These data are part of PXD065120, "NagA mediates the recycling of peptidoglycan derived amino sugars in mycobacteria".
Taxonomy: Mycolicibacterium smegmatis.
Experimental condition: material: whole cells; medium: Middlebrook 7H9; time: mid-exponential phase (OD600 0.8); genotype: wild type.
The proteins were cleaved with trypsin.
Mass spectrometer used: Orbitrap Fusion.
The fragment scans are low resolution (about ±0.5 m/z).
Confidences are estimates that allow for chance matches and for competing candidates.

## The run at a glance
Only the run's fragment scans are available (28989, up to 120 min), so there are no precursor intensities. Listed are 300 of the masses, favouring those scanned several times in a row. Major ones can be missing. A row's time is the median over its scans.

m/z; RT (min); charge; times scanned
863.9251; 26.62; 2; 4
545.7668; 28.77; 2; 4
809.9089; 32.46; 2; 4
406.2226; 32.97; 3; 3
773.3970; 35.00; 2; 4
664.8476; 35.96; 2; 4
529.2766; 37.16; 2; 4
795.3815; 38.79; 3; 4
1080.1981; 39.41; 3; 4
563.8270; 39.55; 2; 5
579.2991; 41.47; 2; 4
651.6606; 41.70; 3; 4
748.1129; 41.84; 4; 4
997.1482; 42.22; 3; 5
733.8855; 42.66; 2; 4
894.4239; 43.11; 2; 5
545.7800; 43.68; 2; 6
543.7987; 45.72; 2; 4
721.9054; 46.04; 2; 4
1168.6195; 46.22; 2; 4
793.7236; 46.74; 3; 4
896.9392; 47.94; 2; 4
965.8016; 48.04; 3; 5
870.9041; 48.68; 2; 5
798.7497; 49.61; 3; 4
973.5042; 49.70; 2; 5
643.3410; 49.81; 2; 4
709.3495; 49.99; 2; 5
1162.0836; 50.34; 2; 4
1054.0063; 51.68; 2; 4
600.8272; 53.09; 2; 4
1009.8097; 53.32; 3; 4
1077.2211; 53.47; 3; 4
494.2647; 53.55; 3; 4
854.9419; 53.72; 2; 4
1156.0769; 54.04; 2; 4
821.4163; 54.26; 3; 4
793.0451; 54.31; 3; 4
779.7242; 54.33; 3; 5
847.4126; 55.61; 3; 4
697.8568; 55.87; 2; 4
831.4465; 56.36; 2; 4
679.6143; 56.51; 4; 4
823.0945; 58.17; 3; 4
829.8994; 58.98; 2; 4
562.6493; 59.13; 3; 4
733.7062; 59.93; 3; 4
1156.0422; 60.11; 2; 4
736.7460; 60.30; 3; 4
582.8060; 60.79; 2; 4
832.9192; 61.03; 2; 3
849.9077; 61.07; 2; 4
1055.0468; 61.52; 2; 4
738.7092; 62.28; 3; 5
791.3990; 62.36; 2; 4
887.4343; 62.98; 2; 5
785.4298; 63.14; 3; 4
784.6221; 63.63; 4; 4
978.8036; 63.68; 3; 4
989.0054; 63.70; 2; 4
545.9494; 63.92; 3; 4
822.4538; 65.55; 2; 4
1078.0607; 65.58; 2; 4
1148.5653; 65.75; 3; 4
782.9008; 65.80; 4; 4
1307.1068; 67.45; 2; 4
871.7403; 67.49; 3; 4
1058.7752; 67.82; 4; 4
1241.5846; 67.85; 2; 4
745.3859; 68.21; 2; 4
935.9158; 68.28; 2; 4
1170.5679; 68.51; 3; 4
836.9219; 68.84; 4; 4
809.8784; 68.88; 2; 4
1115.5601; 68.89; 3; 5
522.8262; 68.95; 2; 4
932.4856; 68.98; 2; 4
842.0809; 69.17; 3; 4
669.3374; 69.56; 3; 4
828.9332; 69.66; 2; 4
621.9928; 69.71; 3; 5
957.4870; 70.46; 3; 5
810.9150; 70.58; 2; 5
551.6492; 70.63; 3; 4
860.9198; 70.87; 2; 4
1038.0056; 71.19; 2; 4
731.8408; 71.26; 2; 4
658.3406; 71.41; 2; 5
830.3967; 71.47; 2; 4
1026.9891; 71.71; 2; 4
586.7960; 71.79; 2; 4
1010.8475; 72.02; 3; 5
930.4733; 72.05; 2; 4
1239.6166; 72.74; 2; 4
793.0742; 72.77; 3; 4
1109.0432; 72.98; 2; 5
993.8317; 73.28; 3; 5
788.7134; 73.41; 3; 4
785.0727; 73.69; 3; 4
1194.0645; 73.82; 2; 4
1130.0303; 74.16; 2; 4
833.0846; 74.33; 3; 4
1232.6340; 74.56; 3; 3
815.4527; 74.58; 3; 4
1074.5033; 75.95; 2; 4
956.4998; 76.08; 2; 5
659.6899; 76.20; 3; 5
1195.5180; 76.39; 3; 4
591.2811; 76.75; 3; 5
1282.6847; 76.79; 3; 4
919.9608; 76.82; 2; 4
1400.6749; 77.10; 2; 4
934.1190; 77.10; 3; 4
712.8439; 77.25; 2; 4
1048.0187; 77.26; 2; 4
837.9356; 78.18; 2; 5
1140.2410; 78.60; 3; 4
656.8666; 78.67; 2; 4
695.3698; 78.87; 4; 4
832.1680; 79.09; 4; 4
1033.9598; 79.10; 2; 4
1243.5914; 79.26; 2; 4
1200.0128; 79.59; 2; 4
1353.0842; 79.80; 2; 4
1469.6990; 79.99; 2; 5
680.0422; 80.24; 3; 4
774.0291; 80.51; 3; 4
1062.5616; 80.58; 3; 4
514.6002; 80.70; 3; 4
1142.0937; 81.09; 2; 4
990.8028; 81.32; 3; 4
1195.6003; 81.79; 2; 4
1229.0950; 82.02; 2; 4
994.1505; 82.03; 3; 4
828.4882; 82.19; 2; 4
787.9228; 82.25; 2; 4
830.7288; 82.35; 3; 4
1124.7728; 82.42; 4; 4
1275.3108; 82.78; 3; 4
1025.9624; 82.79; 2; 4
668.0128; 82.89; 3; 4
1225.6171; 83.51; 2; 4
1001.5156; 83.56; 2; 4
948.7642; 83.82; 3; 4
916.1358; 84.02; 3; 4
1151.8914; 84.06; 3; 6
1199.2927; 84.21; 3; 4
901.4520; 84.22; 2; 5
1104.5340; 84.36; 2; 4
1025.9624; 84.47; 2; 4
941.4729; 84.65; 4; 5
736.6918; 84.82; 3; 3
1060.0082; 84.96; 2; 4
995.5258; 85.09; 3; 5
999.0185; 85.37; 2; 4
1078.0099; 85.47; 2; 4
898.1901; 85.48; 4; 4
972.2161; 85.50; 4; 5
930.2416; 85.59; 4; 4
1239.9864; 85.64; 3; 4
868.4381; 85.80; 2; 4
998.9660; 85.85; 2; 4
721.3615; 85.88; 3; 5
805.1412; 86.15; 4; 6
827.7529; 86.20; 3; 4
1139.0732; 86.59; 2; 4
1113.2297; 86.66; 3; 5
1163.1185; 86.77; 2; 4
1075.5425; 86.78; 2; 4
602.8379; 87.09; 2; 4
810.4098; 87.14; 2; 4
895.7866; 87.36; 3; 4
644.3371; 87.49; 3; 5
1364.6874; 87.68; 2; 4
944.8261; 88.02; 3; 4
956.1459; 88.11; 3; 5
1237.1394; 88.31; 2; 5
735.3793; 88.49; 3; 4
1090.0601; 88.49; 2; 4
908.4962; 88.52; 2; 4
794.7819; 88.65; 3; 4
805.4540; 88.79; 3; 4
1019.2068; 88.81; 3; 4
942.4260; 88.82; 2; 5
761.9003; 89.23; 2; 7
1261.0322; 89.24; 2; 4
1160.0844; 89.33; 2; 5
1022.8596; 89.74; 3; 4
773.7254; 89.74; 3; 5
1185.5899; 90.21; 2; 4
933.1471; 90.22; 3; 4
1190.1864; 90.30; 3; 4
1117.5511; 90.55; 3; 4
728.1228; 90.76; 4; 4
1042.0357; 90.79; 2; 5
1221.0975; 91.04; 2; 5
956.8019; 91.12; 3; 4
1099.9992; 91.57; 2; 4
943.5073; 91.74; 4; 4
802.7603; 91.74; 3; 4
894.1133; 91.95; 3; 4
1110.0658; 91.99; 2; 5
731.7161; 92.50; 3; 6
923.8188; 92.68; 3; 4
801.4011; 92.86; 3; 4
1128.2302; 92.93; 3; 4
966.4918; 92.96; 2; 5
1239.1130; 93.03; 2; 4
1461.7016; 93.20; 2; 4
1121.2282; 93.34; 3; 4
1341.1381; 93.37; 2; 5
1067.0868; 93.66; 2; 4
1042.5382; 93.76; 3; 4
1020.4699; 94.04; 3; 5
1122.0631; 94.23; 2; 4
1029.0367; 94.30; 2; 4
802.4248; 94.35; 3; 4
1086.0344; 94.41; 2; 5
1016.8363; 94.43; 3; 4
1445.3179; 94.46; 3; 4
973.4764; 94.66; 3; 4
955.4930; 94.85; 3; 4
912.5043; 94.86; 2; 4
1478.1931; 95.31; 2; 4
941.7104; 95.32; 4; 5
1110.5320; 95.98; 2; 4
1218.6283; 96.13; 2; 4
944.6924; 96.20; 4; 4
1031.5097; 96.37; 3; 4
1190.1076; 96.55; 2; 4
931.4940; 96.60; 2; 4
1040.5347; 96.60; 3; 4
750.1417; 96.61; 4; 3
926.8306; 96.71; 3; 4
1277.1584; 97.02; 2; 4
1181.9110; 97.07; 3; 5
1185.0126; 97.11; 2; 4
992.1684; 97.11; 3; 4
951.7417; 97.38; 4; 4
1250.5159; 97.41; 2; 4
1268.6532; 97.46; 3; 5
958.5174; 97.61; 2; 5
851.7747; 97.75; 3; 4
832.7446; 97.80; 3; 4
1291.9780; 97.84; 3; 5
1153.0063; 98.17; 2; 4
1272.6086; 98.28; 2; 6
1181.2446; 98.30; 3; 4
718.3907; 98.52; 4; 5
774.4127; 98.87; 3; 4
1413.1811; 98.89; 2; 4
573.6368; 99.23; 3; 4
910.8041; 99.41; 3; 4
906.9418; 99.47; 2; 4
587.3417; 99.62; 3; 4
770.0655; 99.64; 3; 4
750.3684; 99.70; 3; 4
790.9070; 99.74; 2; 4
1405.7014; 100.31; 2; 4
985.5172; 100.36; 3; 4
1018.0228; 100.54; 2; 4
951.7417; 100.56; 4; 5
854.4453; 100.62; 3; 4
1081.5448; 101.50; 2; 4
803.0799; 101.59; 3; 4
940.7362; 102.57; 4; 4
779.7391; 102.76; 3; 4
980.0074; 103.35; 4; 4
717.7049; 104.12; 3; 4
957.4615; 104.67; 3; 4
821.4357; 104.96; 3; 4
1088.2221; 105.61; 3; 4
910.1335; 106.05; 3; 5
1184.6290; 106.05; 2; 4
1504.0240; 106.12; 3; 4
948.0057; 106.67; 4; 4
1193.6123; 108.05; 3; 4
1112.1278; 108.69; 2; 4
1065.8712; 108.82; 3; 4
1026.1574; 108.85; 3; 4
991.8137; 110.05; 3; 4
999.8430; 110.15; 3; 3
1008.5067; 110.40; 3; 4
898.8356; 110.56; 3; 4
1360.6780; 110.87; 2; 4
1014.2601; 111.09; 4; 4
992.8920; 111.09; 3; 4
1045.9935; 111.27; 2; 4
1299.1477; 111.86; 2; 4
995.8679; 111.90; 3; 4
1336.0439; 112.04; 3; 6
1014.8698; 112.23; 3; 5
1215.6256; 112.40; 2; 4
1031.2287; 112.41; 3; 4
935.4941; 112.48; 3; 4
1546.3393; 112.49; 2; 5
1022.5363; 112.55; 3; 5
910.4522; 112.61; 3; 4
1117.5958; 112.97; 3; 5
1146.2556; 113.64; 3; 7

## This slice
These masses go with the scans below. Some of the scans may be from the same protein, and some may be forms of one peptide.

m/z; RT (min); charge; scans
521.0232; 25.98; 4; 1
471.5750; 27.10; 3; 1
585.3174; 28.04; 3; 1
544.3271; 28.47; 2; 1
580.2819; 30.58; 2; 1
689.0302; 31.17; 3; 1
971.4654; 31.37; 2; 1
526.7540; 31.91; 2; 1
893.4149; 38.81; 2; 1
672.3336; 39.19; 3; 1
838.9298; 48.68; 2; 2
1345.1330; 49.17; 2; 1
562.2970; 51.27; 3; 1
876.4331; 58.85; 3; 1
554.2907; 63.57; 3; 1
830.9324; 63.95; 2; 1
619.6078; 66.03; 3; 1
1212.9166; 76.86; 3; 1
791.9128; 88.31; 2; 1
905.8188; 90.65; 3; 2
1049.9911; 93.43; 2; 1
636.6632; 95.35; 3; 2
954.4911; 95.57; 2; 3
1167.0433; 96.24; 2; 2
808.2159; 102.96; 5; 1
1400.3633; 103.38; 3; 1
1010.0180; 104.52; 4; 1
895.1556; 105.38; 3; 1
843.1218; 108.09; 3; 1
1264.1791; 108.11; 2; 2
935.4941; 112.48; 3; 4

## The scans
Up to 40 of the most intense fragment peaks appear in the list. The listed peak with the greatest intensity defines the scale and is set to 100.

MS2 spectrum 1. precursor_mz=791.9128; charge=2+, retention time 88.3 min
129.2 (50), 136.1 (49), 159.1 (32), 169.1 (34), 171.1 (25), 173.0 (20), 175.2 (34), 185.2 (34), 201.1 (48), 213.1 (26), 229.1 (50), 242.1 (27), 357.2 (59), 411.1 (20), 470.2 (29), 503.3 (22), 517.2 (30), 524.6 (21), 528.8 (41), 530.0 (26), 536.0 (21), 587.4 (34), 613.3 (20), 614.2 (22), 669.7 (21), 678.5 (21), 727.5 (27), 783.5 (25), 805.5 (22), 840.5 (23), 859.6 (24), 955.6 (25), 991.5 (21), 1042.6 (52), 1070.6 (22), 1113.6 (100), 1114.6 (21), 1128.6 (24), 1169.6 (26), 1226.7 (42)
Ions assigned: y1 175.2, y5 503.3, y7 727.5, y8 840.5, y9 955.6, y10 1042.6, y11 1113.6, y12 1226.7, y12++ 614.2, b2 229.1, b3 357.2, b4 470.2, a2 201.1, y11 iso1 1114.6
Candidate: DLQLASDISHALSGR (confidence 99%)
Protein: Glyoxalase-like domain-containing protein (MSMEG_2620, A0QVL9)

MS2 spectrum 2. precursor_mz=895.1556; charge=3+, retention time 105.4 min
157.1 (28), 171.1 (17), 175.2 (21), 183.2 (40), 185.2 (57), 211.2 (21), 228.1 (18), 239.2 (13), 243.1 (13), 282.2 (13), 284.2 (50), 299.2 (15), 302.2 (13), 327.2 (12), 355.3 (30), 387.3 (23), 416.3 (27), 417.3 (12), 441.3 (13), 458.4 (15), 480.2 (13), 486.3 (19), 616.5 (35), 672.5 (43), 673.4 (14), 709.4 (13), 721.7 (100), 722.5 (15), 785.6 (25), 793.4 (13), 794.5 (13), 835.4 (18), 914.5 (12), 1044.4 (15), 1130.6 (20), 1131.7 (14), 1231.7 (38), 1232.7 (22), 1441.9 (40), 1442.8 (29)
Ions assigned: y1 175.2, y3 416.3, y6 672.5, y7 785.6, y8 914.5, y10 1130.6, y11 1231.7, y11++ 616.5, y13 1441.9, y13++ 721.7, y16++ 835.4, b2 185.2, b3 284.2, b4 355.3, b5 486.3, y1-H2O or a2 157.1, y6 iso1 673.4, y10 iso1 1131.7, y11 iso1 1232.7, y13 iso1 1442.8
Candidate: ALVAMLEGMVAGVPITSEEIGAQLKR (confidence 99%)
Protein: Chorismate synthase (aroC, A0QWQ9)

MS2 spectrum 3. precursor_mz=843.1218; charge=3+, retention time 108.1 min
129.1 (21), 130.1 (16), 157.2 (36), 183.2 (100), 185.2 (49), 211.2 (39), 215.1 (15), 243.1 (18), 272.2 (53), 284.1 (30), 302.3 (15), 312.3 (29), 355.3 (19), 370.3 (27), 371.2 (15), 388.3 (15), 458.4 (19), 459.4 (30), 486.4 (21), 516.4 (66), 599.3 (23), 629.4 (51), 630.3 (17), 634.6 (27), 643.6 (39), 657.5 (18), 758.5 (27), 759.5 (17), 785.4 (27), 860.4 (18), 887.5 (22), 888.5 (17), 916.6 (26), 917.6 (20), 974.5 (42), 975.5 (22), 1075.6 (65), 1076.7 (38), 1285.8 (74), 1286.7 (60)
Compared with scan 2, the neutral mass is about 156.10 Da lighter. The peaks in common include that scan's b2, b3, b4 and b5. Moved by the same mass: scan 2's y6 to 516.4 (y5 here), y7 to 629.4 (y6 here), y8 to 758.5 (y7 here), y10 to 974.5 (y9 here), y11 to 1075.6 (y10 here).
Ions assigned: y3 388.3, y4 459.4, y5 516.4, y6 629.4, y7 758.5, y8 887.5, y9 974.5, y10 1075.6, y12 1285.8, y12++ 643.6, b2 185.2, b3 284.1, b4 355.3, b5 486.4, b6 599.3, b8 785.4, b9 916.6, y1-H2O 129.1, y3-H2O 370.3, y12-H2O++ 634.6, a2 157.2, a5 458.4, y6 iso1 630.3, y7 iso1 759.5, y9 iso1 975.5, y10 iso1 1076.7, y12 iso1 1286.7
Candidate: ALVAMLEGMVAGVPITSEEIGAQLK (confidence 99%)
Protein: Chorismate synthase (aroC, A0QWQ9)

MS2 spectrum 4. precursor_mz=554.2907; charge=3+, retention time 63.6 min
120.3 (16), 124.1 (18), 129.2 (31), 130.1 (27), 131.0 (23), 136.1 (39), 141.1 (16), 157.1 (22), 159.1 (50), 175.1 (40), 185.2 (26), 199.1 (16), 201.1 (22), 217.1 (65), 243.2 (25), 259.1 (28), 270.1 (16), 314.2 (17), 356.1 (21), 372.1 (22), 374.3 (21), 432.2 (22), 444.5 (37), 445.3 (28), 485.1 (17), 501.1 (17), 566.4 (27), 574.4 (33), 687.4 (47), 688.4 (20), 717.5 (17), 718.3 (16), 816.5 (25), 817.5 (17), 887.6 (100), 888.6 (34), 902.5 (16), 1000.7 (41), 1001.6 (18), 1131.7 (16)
Ions assigned: y1 175.1, y3 374.3, y4 445.3, y5 574.4, y6 687.4, y7 816.5, y8 887.6, y8++ 444.5, y9 1000.7, y9++ 501.1, y10 1131.7, y10++ 566.4, b2 159.1, y1-H2O 157.1, b2-H2O 141.1, b3-H2O 270.1, y6 iso1 688.4, y7 iso1 817.5, y8 iso1 888.6, y9 iso1 1001.6
Candidate: ASEELMIAEIEAAKR (confidence 99%)
Protein: Chorismate synthase (aroC, A0QWQ9)

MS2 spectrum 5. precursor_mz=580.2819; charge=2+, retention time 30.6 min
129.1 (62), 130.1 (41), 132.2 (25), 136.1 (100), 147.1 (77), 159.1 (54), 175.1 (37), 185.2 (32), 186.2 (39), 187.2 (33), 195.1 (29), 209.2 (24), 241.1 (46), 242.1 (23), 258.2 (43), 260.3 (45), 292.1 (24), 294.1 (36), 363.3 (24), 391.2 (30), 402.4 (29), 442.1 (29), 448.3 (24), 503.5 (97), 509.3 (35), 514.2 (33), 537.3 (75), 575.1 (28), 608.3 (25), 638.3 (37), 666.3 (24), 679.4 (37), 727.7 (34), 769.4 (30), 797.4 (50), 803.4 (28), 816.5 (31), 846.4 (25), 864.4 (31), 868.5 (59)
Ions assigned: y1 147.1, y2 260.3, y3 391.2, y4 448.3, y7 797.4, y8 868.5, y9++ 503.5, b3 292.1, b4 363.3, b8 769.4, y1-H2O 129.1, Imm-Y 136.1
Candidate: PGHADYAGMLK (confidence 99%)
Protein: Chorismate synthase (aroC, A0QWQ9)

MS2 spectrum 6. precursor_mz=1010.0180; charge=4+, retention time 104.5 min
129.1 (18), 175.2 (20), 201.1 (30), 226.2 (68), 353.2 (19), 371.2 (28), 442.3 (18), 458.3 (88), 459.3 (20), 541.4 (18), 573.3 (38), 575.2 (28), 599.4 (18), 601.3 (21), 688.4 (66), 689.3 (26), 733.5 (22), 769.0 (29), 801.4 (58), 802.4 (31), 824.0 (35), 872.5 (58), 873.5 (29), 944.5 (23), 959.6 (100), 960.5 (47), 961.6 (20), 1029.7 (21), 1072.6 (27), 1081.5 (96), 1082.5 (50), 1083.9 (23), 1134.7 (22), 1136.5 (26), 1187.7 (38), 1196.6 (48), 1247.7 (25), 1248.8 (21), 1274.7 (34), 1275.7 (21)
Ions assigned: y1 175.2, y4 458.3, y5 573.3, y6 688.4, y7 801.4, y8 872.5, y9 959.6, y10 1072.6, y11 1187.7, y12 1274.7, y15++ 824.0, b2 201.1, b6 599.4, b11 1134.7, b12 1247.7, b19++ 944.5, b21++ 1083.9, b24++ 1196.6, a5 442.3, b4-H2O or y3-H2O 353.2, y3 or b4 371.2, y4 iso1 459.3, y6 iso1 689.3, y7 iso1 802.4, y8 iso1 873.5, y9 iso1 960.5, b12 iso1 1248.8, y12 iso1 1275.7
Candidate: EALGVEVLSHVISIGASKPYDGPAPQFSDLSAIDDSPVR (confidence 90%)
Protein: Chorismate synthase (aroC, A0QWQ9)

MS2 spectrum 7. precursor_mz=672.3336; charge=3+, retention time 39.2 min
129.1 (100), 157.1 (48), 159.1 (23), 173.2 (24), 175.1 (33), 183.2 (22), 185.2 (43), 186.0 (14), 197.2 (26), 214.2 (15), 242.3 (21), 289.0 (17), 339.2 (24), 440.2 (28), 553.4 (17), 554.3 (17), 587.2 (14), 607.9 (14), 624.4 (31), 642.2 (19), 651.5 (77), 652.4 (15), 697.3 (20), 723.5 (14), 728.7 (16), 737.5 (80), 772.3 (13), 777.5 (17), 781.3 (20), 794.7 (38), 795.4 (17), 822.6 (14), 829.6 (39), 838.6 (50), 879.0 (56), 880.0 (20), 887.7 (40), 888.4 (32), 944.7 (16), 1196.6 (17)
Ions assigned: y1 175.1, y3 440.2, y4 553.4, y5 624.4, y6 723.5, y7 794.7, y11 1196.6, b2 185.2, y7-NH3 777.5, b4-H2O 339.2, b9-H2O 888.4, y1-H2O or a2 157.1
Candidate: ALATVDM[Oxidation]TSGEEAVAIHQR (confidence 99%)
Protein: Chorismate synthase (aroC, A0QWQ9)

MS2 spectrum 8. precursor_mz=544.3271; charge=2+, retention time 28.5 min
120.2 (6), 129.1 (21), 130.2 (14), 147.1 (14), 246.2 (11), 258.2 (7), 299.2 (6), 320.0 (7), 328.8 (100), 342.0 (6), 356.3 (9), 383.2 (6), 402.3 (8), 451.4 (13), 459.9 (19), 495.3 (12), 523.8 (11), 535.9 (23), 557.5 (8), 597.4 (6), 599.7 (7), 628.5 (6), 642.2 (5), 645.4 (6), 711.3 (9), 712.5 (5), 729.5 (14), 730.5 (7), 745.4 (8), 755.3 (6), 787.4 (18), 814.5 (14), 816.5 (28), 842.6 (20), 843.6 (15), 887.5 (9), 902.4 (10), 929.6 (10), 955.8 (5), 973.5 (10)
Ions assigned: y1 147.1, y2 246.2, b2 258.2, b5 557.5, b7 729.5, b8 842.6, b7-H2O 711.3, a8 814.5, a1 or y1-H2O 129.1, b7 iso1 730.5
Candidate: RTLADATIVK (confidence 99%)
Protein: Beta-lactamase-like protein (MSMEI_3721, I7FFF0)

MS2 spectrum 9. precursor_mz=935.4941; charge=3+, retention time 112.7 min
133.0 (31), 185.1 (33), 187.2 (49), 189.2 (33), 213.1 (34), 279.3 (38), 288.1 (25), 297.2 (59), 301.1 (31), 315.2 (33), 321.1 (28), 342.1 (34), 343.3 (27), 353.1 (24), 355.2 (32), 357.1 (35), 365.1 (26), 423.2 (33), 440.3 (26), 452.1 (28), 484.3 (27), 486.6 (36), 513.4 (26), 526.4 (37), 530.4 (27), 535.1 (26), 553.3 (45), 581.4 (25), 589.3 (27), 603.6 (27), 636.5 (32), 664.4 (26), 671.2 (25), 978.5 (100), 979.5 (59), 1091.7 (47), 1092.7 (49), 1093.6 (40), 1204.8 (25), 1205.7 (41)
Ions assigned: y3 315.2, y4 452.1, y6++ 355.2, y9 978.5, y10 1091.7, y11 1204.8, y19+++ 664.4, b2 189.2, b6 589.3, y3-H2O 297.2, b4-H2O 357.1, y9 iso1 979.5
Candidate: STGETLLIDAANDAEVIIGLVEQHAPK (confidence 90%)
Protein: Beta-lactamase-like protein (MSMEI_3721, I7FFF0)

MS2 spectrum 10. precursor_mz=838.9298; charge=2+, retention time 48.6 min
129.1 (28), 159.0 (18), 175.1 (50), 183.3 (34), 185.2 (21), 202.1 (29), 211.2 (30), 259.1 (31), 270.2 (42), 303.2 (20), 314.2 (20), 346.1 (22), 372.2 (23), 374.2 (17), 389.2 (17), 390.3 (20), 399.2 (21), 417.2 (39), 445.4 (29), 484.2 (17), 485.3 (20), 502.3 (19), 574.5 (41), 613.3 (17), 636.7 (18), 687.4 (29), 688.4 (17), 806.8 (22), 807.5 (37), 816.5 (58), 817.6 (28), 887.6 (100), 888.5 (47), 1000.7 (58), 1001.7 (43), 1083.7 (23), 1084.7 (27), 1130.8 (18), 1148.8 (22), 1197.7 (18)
Compared with scan 4, this peptide measures about 15.99 Da heavier. The peaks in common include that scan's b2, y1, y3, y4, y6, y7, y8 and y9.
Ions assigned: y1 175.1, y2 303.2, y3 374.2, y4 445.4, y6 687.4, y7 816.5, y8 887.6, y9 1000.7, b2 159.0, b4 417.2, b3-H2O 270.2, b4-H2O 399.2, a4 389.2, a5 502.3, y5 or y10++ 574.5, y7 iso1 817.6, y8 iso1 888.5, y9 iso1 1001.7
Candidate: ASEELM[Oxidation]IAEIEAAKR (confidence 99%)
Protein: Chorismate synthase (aroC, A0QWQ9)

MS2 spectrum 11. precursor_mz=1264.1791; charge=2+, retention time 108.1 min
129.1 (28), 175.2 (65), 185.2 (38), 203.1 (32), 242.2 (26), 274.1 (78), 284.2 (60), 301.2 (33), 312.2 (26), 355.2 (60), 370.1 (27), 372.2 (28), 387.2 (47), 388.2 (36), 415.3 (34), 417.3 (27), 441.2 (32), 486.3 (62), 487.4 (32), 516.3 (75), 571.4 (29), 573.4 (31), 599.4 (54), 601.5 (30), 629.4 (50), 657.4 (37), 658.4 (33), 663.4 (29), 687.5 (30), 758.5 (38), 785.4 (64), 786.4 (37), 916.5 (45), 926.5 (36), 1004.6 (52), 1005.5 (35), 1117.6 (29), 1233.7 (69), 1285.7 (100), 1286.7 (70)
The same neutral mass as scan 3, in a different charge state and at about the same time. Recurring here: scan 3's b5, b6, b8, b9, y5, y6, y7 and y12.
Ions assigned: y5 516.3, y6 629.4, y7 758.5, y12 1285.7, b2 185.2, b3 284.2, b4 355.2, b5 486.3, b6 599.4, b8 785.4, b9 916.5, y1-H2O 129.1, y2-H2O 242.2, y3-H2O 370.1, y4-H2O 441.2, a6 571.4, b8 iso1 786.4, y12 iso1 1286.7
Candidate: ALVAMLEGMVAGVPITSEEIGAQLK (confidence 99%)
Protein: Chorismate synthase (aroC, A0QWQ9)

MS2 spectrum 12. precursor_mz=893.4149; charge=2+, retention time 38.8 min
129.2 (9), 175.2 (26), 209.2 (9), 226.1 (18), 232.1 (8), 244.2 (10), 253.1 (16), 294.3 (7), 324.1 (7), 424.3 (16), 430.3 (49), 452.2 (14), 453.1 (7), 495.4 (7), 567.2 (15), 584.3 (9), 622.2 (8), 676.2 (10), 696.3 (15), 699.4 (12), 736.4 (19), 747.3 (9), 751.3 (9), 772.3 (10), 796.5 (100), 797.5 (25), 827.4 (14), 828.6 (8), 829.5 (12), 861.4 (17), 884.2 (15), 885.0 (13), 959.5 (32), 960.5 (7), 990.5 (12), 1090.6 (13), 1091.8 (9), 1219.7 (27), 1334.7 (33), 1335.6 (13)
Ions assigned: y1 175.2, y4 430.3, y7 699.4, y8 796.5, y9 959.5, y10 1090.6, y11 1219.7, y12 1334.7, y13++ 736.4, b3 244.2, b5 452.2, b6 567.2, b7 696.3, b8 827.4, b9 990.5, b3-H2O 226.1, a5 424.3, prec-H2O++ 884.2, y8 iso1 797.5, y9 iso1 960.5, y10 iso1 1091.8, y12 iso1 1335.6
Candidate: GSVAHDEMYPGPDGVVR (confidence 99%)
Protein: Chorismate synthase (aroC, A0QWQ9)

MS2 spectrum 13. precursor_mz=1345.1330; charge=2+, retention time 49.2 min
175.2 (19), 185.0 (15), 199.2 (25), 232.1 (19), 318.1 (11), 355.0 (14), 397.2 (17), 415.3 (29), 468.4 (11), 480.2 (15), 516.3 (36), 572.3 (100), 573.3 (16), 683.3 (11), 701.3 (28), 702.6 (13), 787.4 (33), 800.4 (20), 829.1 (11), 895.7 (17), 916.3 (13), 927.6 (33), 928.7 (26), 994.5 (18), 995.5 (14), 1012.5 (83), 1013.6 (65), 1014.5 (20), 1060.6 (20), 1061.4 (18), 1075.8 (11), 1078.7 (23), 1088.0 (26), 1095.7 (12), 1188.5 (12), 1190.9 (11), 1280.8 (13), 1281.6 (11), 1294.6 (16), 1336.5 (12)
Ions assigned: y1 175.2, y6 572.3, y7 701.3, y8 800.4, y10 994.5, y11 1095.7, y17++ 895.7, y21++ 1088.0, y25++ 1294.6, b2 199.2, b4 415.3, b5 516.3, b8 787.4, b4-H2O 397.2, y7-H2O or b7-NH3 683.3, y21-H2O++ or y11-NH3 1078.7, prec-H2O++ 1336.5, y6 iso1 573.3, y10 iso1 995.5
Candidate: TPSETPSSITVDDTYTGHVEPGTAAR (confidence 99%)
Protein: Beta-lactamase-like protein (MSMEI_3721, I7FFF0)

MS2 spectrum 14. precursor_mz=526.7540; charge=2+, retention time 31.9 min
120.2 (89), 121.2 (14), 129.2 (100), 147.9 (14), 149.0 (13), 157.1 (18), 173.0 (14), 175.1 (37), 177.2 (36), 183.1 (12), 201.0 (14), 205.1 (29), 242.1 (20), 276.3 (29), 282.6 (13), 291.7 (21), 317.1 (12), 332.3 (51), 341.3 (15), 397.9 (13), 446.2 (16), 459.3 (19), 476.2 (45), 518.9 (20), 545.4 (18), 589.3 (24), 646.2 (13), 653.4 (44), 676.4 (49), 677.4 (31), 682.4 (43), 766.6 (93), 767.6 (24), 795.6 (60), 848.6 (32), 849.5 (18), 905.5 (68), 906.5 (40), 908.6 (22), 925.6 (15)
Ions assigned: y1 175.1, y2 276.3, y4 476.2, y5 589.3, y6 676.4, y8 848.6, y9 905.5, b2 205.1, y1-H2O 157.1, y4-NH3 459.3, b5-H2O 446.2, a2 177.2, y8 iso1 849.5, y9 iso1 906.5
Candidate: FGGDSLAETR (confidence 99%)
Protein: Chorismate synthase (aroC, A0QWQ9)

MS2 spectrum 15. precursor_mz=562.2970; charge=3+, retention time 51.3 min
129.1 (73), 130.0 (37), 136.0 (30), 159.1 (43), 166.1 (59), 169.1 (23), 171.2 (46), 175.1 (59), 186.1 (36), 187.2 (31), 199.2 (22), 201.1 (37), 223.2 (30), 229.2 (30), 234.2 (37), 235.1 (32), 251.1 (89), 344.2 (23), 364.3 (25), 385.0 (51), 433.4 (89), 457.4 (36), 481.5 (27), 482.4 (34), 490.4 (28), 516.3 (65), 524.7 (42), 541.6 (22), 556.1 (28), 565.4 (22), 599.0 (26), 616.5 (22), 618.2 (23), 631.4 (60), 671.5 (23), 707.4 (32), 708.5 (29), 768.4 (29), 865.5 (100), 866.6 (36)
Ions assigned: y1 175.1, y5 516.3, y6 631.4, y7 768.4, y7++ 385.0, y8 865.5, y8++ 433.4, y14+++ 524.7, b2 251.1, b3 364.3, b6 707.4, a2 or y4++ 223.2, y8 iso1 866.6
Candidate: IHLDIDLPHDAAQAR (confidence 99%)
Protein: Glyoxalase-like domain-containing protein (MSMEG_2620, A0QVL9)

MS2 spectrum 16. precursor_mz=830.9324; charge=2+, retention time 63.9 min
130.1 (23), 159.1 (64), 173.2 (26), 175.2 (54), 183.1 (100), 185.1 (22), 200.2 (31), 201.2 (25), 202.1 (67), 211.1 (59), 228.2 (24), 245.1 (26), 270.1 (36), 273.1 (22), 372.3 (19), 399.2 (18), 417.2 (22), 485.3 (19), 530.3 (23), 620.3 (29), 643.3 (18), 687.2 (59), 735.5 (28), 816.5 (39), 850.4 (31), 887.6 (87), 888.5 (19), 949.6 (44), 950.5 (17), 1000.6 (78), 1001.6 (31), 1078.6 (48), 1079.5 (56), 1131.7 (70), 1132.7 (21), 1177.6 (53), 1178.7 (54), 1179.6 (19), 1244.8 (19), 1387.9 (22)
Same neutral mass as scan 4, in a different charge state and at about the same time. The peaks in common include that scan's b2, y1, y7, y8, y9 and y10.
Ions assigned: y1 175.2, y7 816.5, y8 887.6, y9 1000.6, y10 1131.7, y11 1244.8, b2 159.1, b4 417.2, b5 530.3, b3-H2O 270.1, b4-H2O 399.2, b6-H2O 643.3, y8 iso1 888.5, y9 iso1 1001.6, y10 iso1 1132.7
Candidate: ASEELMIAEIEAAKR (confidence 99%)
Protein: Chorismate synthase (aroC, A0QWQ9)

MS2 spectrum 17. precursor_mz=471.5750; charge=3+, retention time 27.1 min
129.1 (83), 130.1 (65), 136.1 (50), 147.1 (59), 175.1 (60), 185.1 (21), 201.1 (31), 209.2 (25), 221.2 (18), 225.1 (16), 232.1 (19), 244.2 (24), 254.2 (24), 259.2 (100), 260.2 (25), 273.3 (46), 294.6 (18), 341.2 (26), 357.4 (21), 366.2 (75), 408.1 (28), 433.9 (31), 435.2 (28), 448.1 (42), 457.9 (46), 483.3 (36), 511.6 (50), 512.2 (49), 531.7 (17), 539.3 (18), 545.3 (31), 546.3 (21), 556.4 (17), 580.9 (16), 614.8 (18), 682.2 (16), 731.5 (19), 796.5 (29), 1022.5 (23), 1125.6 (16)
Against scan 5, this peptide measures about 253.15 Da heavier. Recurring here: scan 5's y1 and y2. Moved by the same mass: scan 5's b3 to 545.3 (b5 here), b8 to 1022.5 (b10 here).
Ions assigned: y1 147.1, y2 260.2, y6 682.2, y10++ 531.7, b2 254.2, b4 408.1, b5 545.3, b5++ 273.3, b7 731.5, b7++ 366.2, b8++ 448.1, b9++ 483.3, b10 1022.5, b10++ 511.6, y1-H2O 129.1, b7-H2O++ 357.4, Imm-Y 136.1
Candidate: PRPGHADYAGMLK (confidence 99%)
Protein: Chorismate synthase (aroC, A0QWQ9)

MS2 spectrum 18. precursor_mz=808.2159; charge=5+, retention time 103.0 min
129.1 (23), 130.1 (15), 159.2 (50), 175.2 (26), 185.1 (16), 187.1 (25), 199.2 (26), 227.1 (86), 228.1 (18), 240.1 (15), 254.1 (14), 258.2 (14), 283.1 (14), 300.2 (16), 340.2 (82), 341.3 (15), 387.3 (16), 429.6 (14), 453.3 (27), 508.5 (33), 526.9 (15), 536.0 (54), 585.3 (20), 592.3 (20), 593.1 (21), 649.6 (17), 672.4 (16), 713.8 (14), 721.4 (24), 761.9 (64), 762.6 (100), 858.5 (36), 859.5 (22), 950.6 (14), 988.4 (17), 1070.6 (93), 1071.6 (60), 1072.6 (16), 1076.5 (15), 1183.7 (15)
Ions assigned: y1 175.2, y31+++ 1076.5
Candidate: EALGVEVLSHVISIGASKPYDGPAPQFSDLSAIDDSPVR (confidence 50%); else none of these (confidence 50%)
Protein: Chorismate synthase (aroC, A0QWQ9), if the peptide is right

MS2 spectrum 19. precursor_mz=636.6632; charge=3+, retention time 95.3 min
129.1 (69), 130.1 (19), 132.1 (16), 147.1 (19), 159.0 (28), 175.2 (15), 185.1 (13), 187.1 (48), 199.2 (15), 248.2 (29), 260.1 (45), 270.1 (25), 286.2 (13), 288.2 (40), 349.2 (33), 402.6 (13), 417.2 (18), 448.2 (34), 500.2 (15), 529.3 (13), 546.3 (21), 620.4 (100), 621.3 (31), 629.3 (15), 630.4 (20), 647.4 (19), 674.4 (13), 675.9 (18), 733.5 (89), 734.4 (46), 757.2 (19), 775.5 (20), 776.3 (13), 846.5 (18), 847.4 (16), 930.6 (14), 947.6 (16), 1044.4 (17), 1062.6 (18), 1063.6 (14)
Ions assigned: y1 147.1, y2 248.2, y3 349.2, y3++ 175.2, y4 448.2, y6 620.4, y7 733.5, y8 846.5, y9 947.6, b2 288.2, b9 1062.6, y1-H2O 129.1, y5-NH3 546.3, y9-NH3 930.6, b2-H2O 270.1, a2 260.1, Imm-W 159.0, y6 iso1 621.3, y7 iso1 734.4, b9 iso1 1063.6
Candidate: TWKPGDFETLLGDVTTK (confidence 99%)
Protein: Beta-lactamase-like protein (MSMEI_3721, I7FFF0)

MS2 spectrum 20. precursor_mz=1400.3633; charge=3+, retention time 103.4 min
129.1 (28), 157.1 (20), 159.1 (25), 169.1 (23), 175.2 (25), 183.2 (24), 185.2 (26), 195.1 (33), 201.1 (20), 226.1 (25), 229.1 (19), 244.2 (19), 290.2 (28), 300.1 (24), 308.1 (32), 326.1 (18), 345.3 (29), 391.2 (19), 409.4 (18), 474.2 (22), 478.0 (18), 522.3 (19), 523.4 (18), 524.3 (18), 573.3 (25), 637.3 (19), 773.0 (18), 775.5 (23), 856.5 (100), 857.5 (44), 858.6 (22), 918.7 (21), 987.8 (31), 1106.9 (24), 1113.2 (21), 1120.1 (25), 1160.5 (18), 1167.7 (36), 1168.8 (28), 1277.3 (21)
Ions assigned: y1 175.2, y3 345.3, y5 573.3, y8 856.5, y11 1167.7, b2 195.1, b3 308.1, b4 409.4, b5 522.3, b16++ 773.0, y1-H2O 157.1, y2-NH3 229.1, b4-H2O 391.2, b3-H2O or b6++ 290.2, Imm-W 159.1, y8 iso1 857.5, y11 iso1 1168.8
Candidate: HGLTLGGPIAIEIGNTEWPKWESVM[Oxidation]SPDPVDPADLDVAR (confidence 90%)
Protein: Chorismate synthase (aroC, A0QWQ9)

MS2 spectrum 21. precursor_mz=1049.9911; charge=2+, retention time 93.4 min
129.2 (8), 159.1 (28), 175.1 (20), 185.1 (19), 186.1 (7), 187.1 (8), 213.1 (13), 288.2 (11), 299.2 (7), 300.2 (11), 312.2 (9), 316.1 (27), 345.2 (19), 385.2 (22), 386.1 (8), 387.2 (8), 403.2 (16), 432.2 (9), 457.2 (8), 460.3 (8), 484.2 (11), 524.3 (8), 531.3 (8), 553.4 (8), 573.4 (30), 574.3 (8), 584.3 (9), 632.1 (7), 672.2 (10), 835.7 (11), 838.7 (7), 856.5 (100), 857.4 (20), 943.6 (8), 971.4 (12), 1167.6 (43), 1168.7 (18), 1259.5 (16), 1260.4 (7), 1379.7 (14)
Against scan 20, the neutral mass is about 2100.10 Da lighter. The peaks in common include that scan's y1, y3, y5, y8 and y11.
Ions assigned: y1 175.1, y3 345.2, y4 460.3, y5 573.4, y8 856.5, y9 971.4, y11 1167.6, y11++ 584.3, y13 1379.7, b2 316.1, b3 403.2, b2-NH3 299.2, b3-H2O 385.2, b4-H2O 484.2, a2 288.2, b3-H2O iso1 386.1, y5 iso1 574.3, y8 iso1 857.4, y11 iso1 1168.7
Candidate: WESVMSPDPVDPADLDVAR (confidence 99%)
Protein: Chorismate synthase (aroC, A0QWQ9)

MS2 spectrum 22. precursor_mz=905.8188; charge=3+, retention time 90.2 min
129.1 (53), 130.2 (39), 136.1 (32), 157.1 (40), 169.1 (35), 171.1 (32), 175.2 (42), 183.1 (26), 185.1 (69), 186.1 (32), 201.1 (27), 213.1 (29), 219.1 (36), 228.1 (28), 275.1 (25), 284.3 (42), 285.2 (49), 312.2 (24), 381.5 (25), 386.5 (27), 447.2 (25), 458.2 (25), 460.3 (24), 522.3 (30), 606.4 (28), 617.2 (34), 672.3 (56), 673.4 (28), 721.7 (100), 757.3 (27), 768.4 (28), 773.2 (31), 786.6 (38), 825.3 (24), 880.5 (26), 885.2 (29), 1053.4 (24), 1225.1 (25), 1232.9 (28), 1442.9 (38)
Compared with scan 2, the neutral mass is about 31.99 Da heavier. Recurring here: that scan's b2, b3, y1, y6 and y13++.
Ions assigned: y1 175.2, y6 672.3, y9++ 522.3, y13++ 721.7, b2 185.1, b3 284.3, y2-H2O 285.2, y7-NH3 768.4, a2 or y1-H2O 157.1, y6 iso1 673.4
Candidate: ALVAM[Oxidation]LEGM[Oxidation]VAGVPITSEEIGAQLKR (confidence 90%)
Protein: Chorismate synthase (aroC, A0QWQ9)

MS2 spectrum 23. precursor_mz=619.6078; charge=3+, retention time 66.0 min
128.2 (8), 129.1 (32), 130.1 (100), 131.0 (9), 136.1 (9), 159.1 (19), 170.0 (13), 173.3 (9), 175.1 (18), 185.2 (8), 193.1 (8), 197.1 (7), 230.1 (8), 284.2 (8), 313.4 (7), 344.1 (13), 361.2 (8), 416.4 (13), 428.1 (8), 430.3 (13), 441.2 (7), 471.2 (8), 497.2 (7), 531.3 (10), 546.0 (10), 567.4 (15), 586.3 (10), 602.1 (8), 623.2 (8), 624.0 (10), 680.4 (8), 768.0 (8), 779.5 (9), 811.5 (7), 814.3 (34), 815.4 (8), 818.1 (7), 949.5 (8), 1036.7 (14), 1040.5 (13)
Ions assigned: y1 175.1, y6 811.5, b2 159.1, b3++ 130.1, a3 230.1, Imm-Y 136.1
Candidate: ASVGPMDNNC[Carbamidomethyl]YLVTC[Carbamidomethyl]R (confidence 60%); else none of these (confidence 40%)
Protein: Beta-lactamase-like protein (MSMEI_3721, I7FFF0), if the peptide is right

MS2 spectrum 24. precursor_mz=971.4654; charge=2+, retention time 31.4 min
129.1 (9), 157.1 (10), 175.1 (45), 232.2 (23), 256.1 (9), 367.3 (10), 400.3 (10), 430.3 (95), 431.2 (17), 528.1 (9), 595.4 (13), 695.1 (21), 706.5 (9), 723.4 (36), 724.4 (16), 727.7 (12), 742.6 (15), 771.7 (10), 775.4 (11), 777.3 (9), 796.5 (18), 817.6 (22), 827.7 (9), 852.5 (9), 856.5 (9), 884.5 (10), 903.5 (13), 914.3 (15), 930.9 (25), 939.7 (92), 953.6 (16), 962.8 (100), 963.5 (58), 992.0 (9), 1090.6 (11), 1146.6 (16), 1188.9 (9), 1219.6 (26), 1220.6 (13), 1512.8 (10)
Relative to scan 12, this peptide measures about 156.10 Da heavier. The peaks in common include scan 12's y1, y4, y8, y10 and y11. Moved by the same mass: scan 12's b3 to 400.3 (b4 here), b6 to 723.4 (b7 here), b7 to 852.5 (b8 here), b9 to 1146.6 (b10 here).
Ions assigned: y1 175.1, y4 430.3, y8 796.5, y10 1090.6, y11 1219.6, b4 400.3, b7 723.4, b8 852.5, b10 1146.6, b14 1512.8, y1-H2O 157.1, y2-H2O 256.1, b7-NH3 706.5, a1 129.1, b17++ or y17-H2O++ 884.5, prec-H2O++ 962.8, y4 iso1 431.2, b7 iso1 724.4, y11 iso1 1220.6
Candidate: RGSVAHDEMYPGPDGVVR (confidence 90%)
Protein: Chorismate synthase (aroC, A0QWQ9)

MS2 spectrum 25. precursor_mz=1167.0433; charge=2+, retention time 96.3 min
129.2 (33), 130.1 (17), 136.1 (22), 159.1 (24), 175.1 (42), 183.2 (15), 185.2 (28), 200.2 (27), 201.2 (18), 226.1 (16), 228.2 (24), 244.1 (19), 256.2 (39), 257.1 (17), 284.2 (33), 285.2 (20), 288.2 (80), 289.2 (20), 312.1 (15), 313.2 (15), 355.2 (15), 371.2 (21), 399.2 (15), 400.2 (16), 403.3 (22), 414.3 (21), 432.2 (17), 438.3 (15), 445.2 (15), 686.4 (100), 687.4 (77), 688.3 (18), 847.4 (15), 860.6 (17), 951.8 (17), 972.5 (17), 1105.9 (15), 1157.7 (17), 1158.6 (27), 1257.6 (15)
Ions assigned: y2 288.2, y3 403.3, y6 686.4, y9 972.5, y18++ 951.8, b5 432.2, b2-H2O 185.2, b3-H2O 256.2, b5-H2O 414.3, y1 or a2 175.1, Imm-W 159.1
Candidate: DSAGTPWSGAFVNANGDPSVDLR (confidence 90%)
Protein: Catalase (MSMEI_6052, I7FUD1)

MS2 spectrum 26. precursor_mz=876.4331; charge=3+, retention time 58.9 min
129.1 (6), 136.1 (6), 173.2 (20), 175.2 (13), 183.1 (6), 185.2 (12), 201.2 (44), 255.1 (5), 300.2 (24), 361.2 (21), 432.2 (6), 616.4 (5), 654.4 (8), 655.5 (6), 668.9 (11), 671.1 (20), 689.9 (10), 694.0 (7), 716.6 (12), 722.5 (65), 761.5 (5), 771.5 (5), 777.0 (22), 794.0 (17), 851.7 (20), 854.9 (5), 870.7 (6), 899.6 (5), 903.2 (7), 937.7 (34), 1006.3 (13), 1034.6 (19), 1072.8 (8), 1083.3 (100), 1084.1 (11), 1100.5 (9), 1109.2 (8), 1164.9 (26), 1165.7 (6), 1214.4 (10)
Ions assigned: y1 175.2, y2 361.2, y6 761.5, y14++ 794.0, y15++ 851.7, y17++ 937.7, y18++ 1006.3, y18+++ 671.1, y19++ 1034.6, y20++ 1083.3, y20+++ 722.5, y21++ 1164.9, y21+++ 777.0, y22++ 1214.4, b2 201.2, b3 300.2, b2-H2O 183.1, a2 173.2, b20+++ or y19+++ 689.9, prec-H2O+++ 870.7, Imm-Y 136.1
Candidate: TVVYPGHGDDTTLGAERPSLAEWR (confidence 99%)
Protein: Beta-lactamase-like protein (MSMEI_3721, I7FFF0)

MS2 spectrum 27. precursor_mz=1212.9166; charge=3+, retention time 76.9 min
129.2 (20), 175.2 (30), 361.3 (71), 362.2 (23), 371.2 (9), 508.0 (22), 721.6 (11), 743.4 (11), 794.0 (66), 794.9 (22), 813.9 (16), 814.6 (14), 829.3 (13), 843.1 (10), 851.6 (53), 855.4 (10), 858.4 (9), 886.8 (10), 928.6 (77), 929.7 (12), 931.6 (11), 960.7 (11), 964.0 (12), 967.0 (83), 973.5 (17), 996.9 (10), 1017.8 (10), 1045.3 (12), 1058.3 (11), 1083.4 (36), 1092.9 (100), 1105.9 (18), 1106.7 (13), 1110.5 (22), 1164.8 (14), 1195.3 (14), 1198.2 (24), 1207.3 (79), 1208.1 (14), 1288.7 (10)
Against scan 26, this peptide measures about 1009.45 Da heavier. Shared peaks include that scan's y1, y2, y14++, y15++, y20++ and y21++.
Ions assigned: y1 175.2, y2 361.3, y7 858.4, y8++ 508.0, y14++ 794.0, y15++ 851.6, y20++ 1083.4, y21++ 1164.8, y23+++ 843.1, y26+++ 967.0, b14++ 813.9, y6-H2O or y13++ 743.4, y25+++ or y17-H2O++ 928.6, y29+++ or b30+++ 1092.9, prec-H2O+++ 1207.3
Candidate: VFDVYDDRTVVYPGHGDDTTLGAERPSLAEWR (confidence 90%)
Protein: Beta-lactamase-like protein (MSMEI_3721, I7FFF0)

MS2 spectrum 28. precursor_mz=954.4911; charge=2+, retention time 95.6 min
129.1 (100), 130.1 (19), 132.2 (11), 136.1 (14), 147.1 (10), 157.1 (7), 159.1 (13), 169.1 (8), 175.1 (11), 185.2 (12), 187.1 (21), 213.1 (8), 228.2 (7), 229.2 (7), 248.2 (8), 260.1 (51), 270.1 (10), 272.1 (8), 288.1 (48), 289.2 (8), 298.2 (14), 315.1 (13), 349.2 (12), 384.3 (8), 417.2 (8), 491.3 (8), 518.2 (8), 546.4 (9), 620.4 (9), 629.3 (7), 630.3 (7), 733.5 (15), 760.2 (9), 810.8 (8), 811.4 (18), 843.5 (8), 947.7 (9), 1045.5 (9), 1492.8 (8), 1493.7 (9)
The same neutral mass as scan 19, at another charge and at about the same time. The peaks in common include that scan's b2, y1, y2, y3, y6, y7 and y9.
Ions assigned: y1 147.1, y2 248.2, y3 349.2, y6 620.4, y7 733.5, y9 947.7, y14 1492.8, b2 288.1, y1-H2O 129.1, y5-NH3 546.4, b2-H2O 270.1, b9-NH3 1045.5, a2 260.1, Imm-W 159.1, y14 iso1 1493.7
Candidate: TWKPGDFETLLGDVTTK (confidence 98%)
Protein: Beta-lactamase-like protein (MSMEI_3721, I7FFF0)

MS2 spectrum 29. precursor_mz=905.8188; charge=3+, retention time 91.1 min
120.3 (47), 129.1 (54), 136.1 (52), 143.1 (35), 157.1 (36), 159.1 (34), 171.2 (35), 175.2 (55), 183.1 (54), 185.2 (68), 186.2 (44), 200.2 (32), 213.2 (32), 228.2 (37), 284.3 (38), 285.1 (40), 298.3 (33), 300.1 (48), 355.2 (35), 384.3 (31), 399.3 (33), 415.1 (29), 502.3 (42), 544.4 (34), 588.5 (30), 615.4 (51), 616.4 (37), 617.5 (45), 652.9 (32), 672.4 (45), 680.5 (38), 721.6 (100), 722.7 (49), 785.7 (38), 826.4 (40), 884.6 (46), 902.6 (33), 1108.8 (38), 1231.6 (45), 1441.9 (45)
Same precursor as scan 22. Recurring here: scan 22's b2, b3, y1, y6 and y13++.
Ions assigned: y1 175.2, y4 544.4, y6 672.4, y7 785.7, y11 1231.6, y13 1441.9, y13++ 721.6, y17++ 884.6, b2 185.2, b3 284.3, b4 355.2, b5 502.3, b12++ 588.5, a2 or y1-H2O 157.1, y5 or b6 615.4
Candidate: ALVAM[Oxidation]LEGM[Oxidation]VAGVPITSEEIGAQLKR (confidence 90%)
Protein: Chorismate synthase (aroC, A0QWQ9)

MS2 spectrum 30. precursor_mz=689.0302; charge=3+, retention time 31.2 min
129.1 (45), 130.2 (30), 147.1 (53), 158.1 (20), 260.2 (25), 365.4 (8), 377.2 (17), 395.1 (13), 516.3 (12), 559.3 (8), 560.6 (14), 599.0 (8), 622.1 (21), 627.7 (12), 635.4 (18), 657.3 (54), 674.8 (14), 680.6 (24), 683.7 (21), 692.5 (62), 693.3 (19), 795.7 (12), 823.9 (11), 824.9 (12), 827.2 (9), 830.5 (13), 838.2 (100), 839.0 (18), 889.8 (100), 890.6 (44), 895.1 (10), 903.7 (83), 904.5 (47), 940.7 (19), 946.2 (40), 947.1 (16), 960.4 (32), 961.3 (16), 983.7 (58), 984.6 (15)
Compared with scan 17, this peptide measures about 652.37 Da heavier. The peaks in common include that scan's y1 and y2. Moved by the same mass, divided by the ion's charge: scan 17's b7++ to 692.5 (b13++ here), b10++ to 838.2 (b16++ here).
Ions assigned: y1 147.1, y2 260.2, y17++ 940.7, y17+++ 627.7, b13++ 692.5, b16++ 838.2, b16+++ 559.3, b17++ 903.7, b18++ 960.4, y1-H2O 129.1, a2 158.1
Candidate: NAPLTRPRPGHADYAGMLK (confidence 90%)
Protein: Chorismate synthase (aroC, A0QWQ9)

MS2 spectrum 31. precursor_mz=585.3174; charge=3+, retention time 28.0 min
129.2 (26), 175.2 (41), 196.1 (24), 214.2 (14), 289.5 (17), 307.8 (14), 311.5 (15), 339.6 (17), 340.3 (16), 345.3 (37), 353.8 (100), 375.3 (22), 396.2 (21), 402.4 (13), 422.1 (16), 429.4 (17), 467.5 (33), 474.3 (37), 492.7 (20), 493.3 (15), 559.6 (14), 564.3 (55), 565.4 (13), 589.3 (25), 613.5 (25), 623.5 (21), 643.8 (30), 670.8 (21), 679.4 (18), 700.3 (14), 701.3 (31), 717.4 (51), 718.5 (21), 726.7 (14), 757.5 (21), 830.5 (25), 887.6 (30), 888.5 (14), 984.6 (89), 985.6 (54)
Ions assigned: y1 175.2, y3 375.3, y4 474.3, y5 589.3, y6 717.4, y7 830.5, y8 887.6, y9 984.6, y9++ 492.7, b5 623.5, y6-NH3 700.3, a1 129.2, y6 iso1 718.5, y8 iso1 888.5, y9 iso1 985.6
Candidate: RKPIQM[Oxidation]PGLQDVAER (confidence 99%)
Protein: Chromosome-partitioning protein parB (parB, I7GC04)

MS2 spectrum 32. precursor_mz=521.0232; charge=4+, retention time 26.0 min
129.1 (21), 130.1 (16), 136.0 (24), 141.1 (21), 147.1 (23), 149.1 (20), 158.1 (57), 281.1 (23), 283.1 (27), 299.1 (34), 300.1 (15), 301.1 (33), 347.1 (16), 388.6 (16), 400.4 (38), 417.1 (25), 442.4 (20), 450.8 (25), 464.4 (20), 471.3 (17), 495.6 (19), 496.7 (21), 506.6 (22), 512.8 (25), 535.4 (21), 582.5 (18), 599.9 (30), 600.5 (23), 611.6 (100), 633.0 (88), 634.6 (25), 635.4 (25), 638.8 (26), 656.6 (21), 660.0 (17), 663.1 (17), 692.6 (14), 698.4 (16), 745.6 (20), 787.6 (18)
Relative to scan 30, this peptide measures about 15.99 Da heavier. The peaks in common include scan 30's b13++ and y1. Shifted by that mass, divided by the ion's charge: scan 30's y17+++ to 633.0.
Ions assigned: y1 147.1, y4 464.4, y5 535.4, y6 698.4, y16+++ 600.5, y17+++ 633.0, y18+++ 656.6, b3 283.1, b13++ 692.6, y1-H2O 129.1, a2 158.1, Imm-Y 136.0
Candidate: NAPLTRPRPGHADYAGM[Oxidation]LK (confidence 99%)
Protein: Chorismate synthase (aroC, A0QWQ9)

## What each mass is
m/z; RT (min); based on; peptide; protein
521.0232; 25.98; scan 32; NAPLTRPRPGHADYAGM[Oxidation]LK; aroC
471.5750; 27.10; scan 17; PRPGHADYAGMLK; aroC
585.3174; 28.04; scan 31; RKPIQM[Oxidation]PGLQDVAER; parB
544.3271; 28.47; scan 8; RTLADATIVK; Beta-lactamase-like protein (I7FFF0)
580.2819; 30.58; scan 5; PGHADYAGMLK; aroC
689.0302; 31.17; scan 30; NAPLTRPRPGHADYAGMLK; aroC
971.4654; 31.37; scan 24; RGSVAHDEMYPGPDGVVR; aroC
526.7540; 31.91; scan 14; FGGDSLAETR; aroC
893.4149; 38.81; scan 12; GSVAHDEMYPGPDGVVR; aroC
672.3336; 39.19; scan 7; ALATVDM[Oxidation]TSGEEAVAIHQR; aroC
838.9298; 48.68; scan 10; ASEELM[Oxidation]IAEIEAAKR; aroC
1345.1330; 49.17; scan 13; TPSETPSSITVDDTYTGHVEPGTAAR; Beta-lactamase-like protein (I7FFF0)
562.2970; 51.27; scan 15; IHLDIDLPHDAAQAR; Glyoxalase-like domain-containing protein (A0QVL9)
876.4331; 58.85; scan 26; TVVYPGHGDDTTLGAERPSLAEWR; Beta-lactamase-like protein (I7FFF0)
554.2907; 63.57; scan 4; ASEELMIAEIEAAKR; aroC
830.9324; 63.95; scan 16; ASEELMIAEIEAAKR; aroC
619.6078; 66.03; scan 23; ASVGPMDNNC[Carbamidomethyl]YLVTC[Carbamidomethyl]R (uncertain); Beta-lactamase-like protein (I7FFF0), if the peptide is right
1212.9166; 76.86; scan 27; VFDVYDDRTVVYPGHGDDTTLGAERPSLAEWR; Beta-lactamase-like protein (I7FFF0)
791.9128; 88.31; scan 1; DLQLASDISHALSGR; Glyoxalase-like domain-containing protein (A0QVL9)
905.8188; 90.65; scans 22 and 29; ALVAM[Oxidation]LEGM[Oxidation]VAGVPITSEEIGAQLKR; aroC
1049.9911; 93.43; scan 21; WESVMSPDPVDPADLDVAR; aroC
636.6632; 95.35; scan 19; TWKPGDFETLLGDVTTK; Beta-lactamase-like protein (I7FFF0)
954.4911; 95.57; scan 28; TWKPGDFETLLGDVTTK; Beta-lactamase-like protein (I7FFF0)
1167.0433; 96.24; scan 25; DSAGTPWSGAFVNANGDPSVDLR; Catalase (I7FUD1)
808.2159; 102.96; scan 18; EALGVEVLSHVISIGASKPYDGPAPQFSDLSAIDDSPVR (only a guess); aroC, if the peptide is right
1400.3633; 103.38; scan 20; HGLTLGGPIAIEIGNTEWPKWESVM[Oxidation]SPDPVDPADLDVAR; aroC
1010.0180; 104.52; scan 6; EALGVEVLSHVISIGASKPYDGPAPQFSDLSAIDDSPVR; aroC
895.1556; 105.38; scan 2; ALVAMLEGMVAGVPITSEEIGAQLKR; aroC
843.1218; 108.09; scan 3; ALVAMLEGMVAGVPITSEEIGAQLK; aroC
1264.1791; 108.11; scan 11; ALVAMLEGMVAGVPITSEEIGAQLK; aroC
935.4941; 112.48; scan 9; STGETLLIDAANDAEVIIGLVEQHAPK; Beta-lactamase-like protein (I7FFF0)

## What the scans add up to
- Scans 1 and 15: 2 peptides of Glyoxalase-like domain-containing protein (MSMEG_2620, A0QVL9). These scans cover residues 81-95 and 180-194 of its 234 residues.
- Scans 2, 3, 4, 5, 6, 7, 10, 11, 12, 14, 16, 17, 20, 21, 22, 24, 29, 30 and 32: 13 peptides of Chorismate synthase (aroC, A0QWQ9). These scans cover residues 14-39, 65-122, 156-194, 199-213, 272-289, 322-340 and 369-378 of its 399 residues. Scan 18 may belong here too.
- Scans 8, 9, 13, 19, 26, 27 and 28: 6 peptides of Beta-lactamase-like protein (MSMEI_3721, I7FFF0). These scans cover residues 55-90, 107-133 and 235-283 of its 287 residues. Scan 23 may belong here too.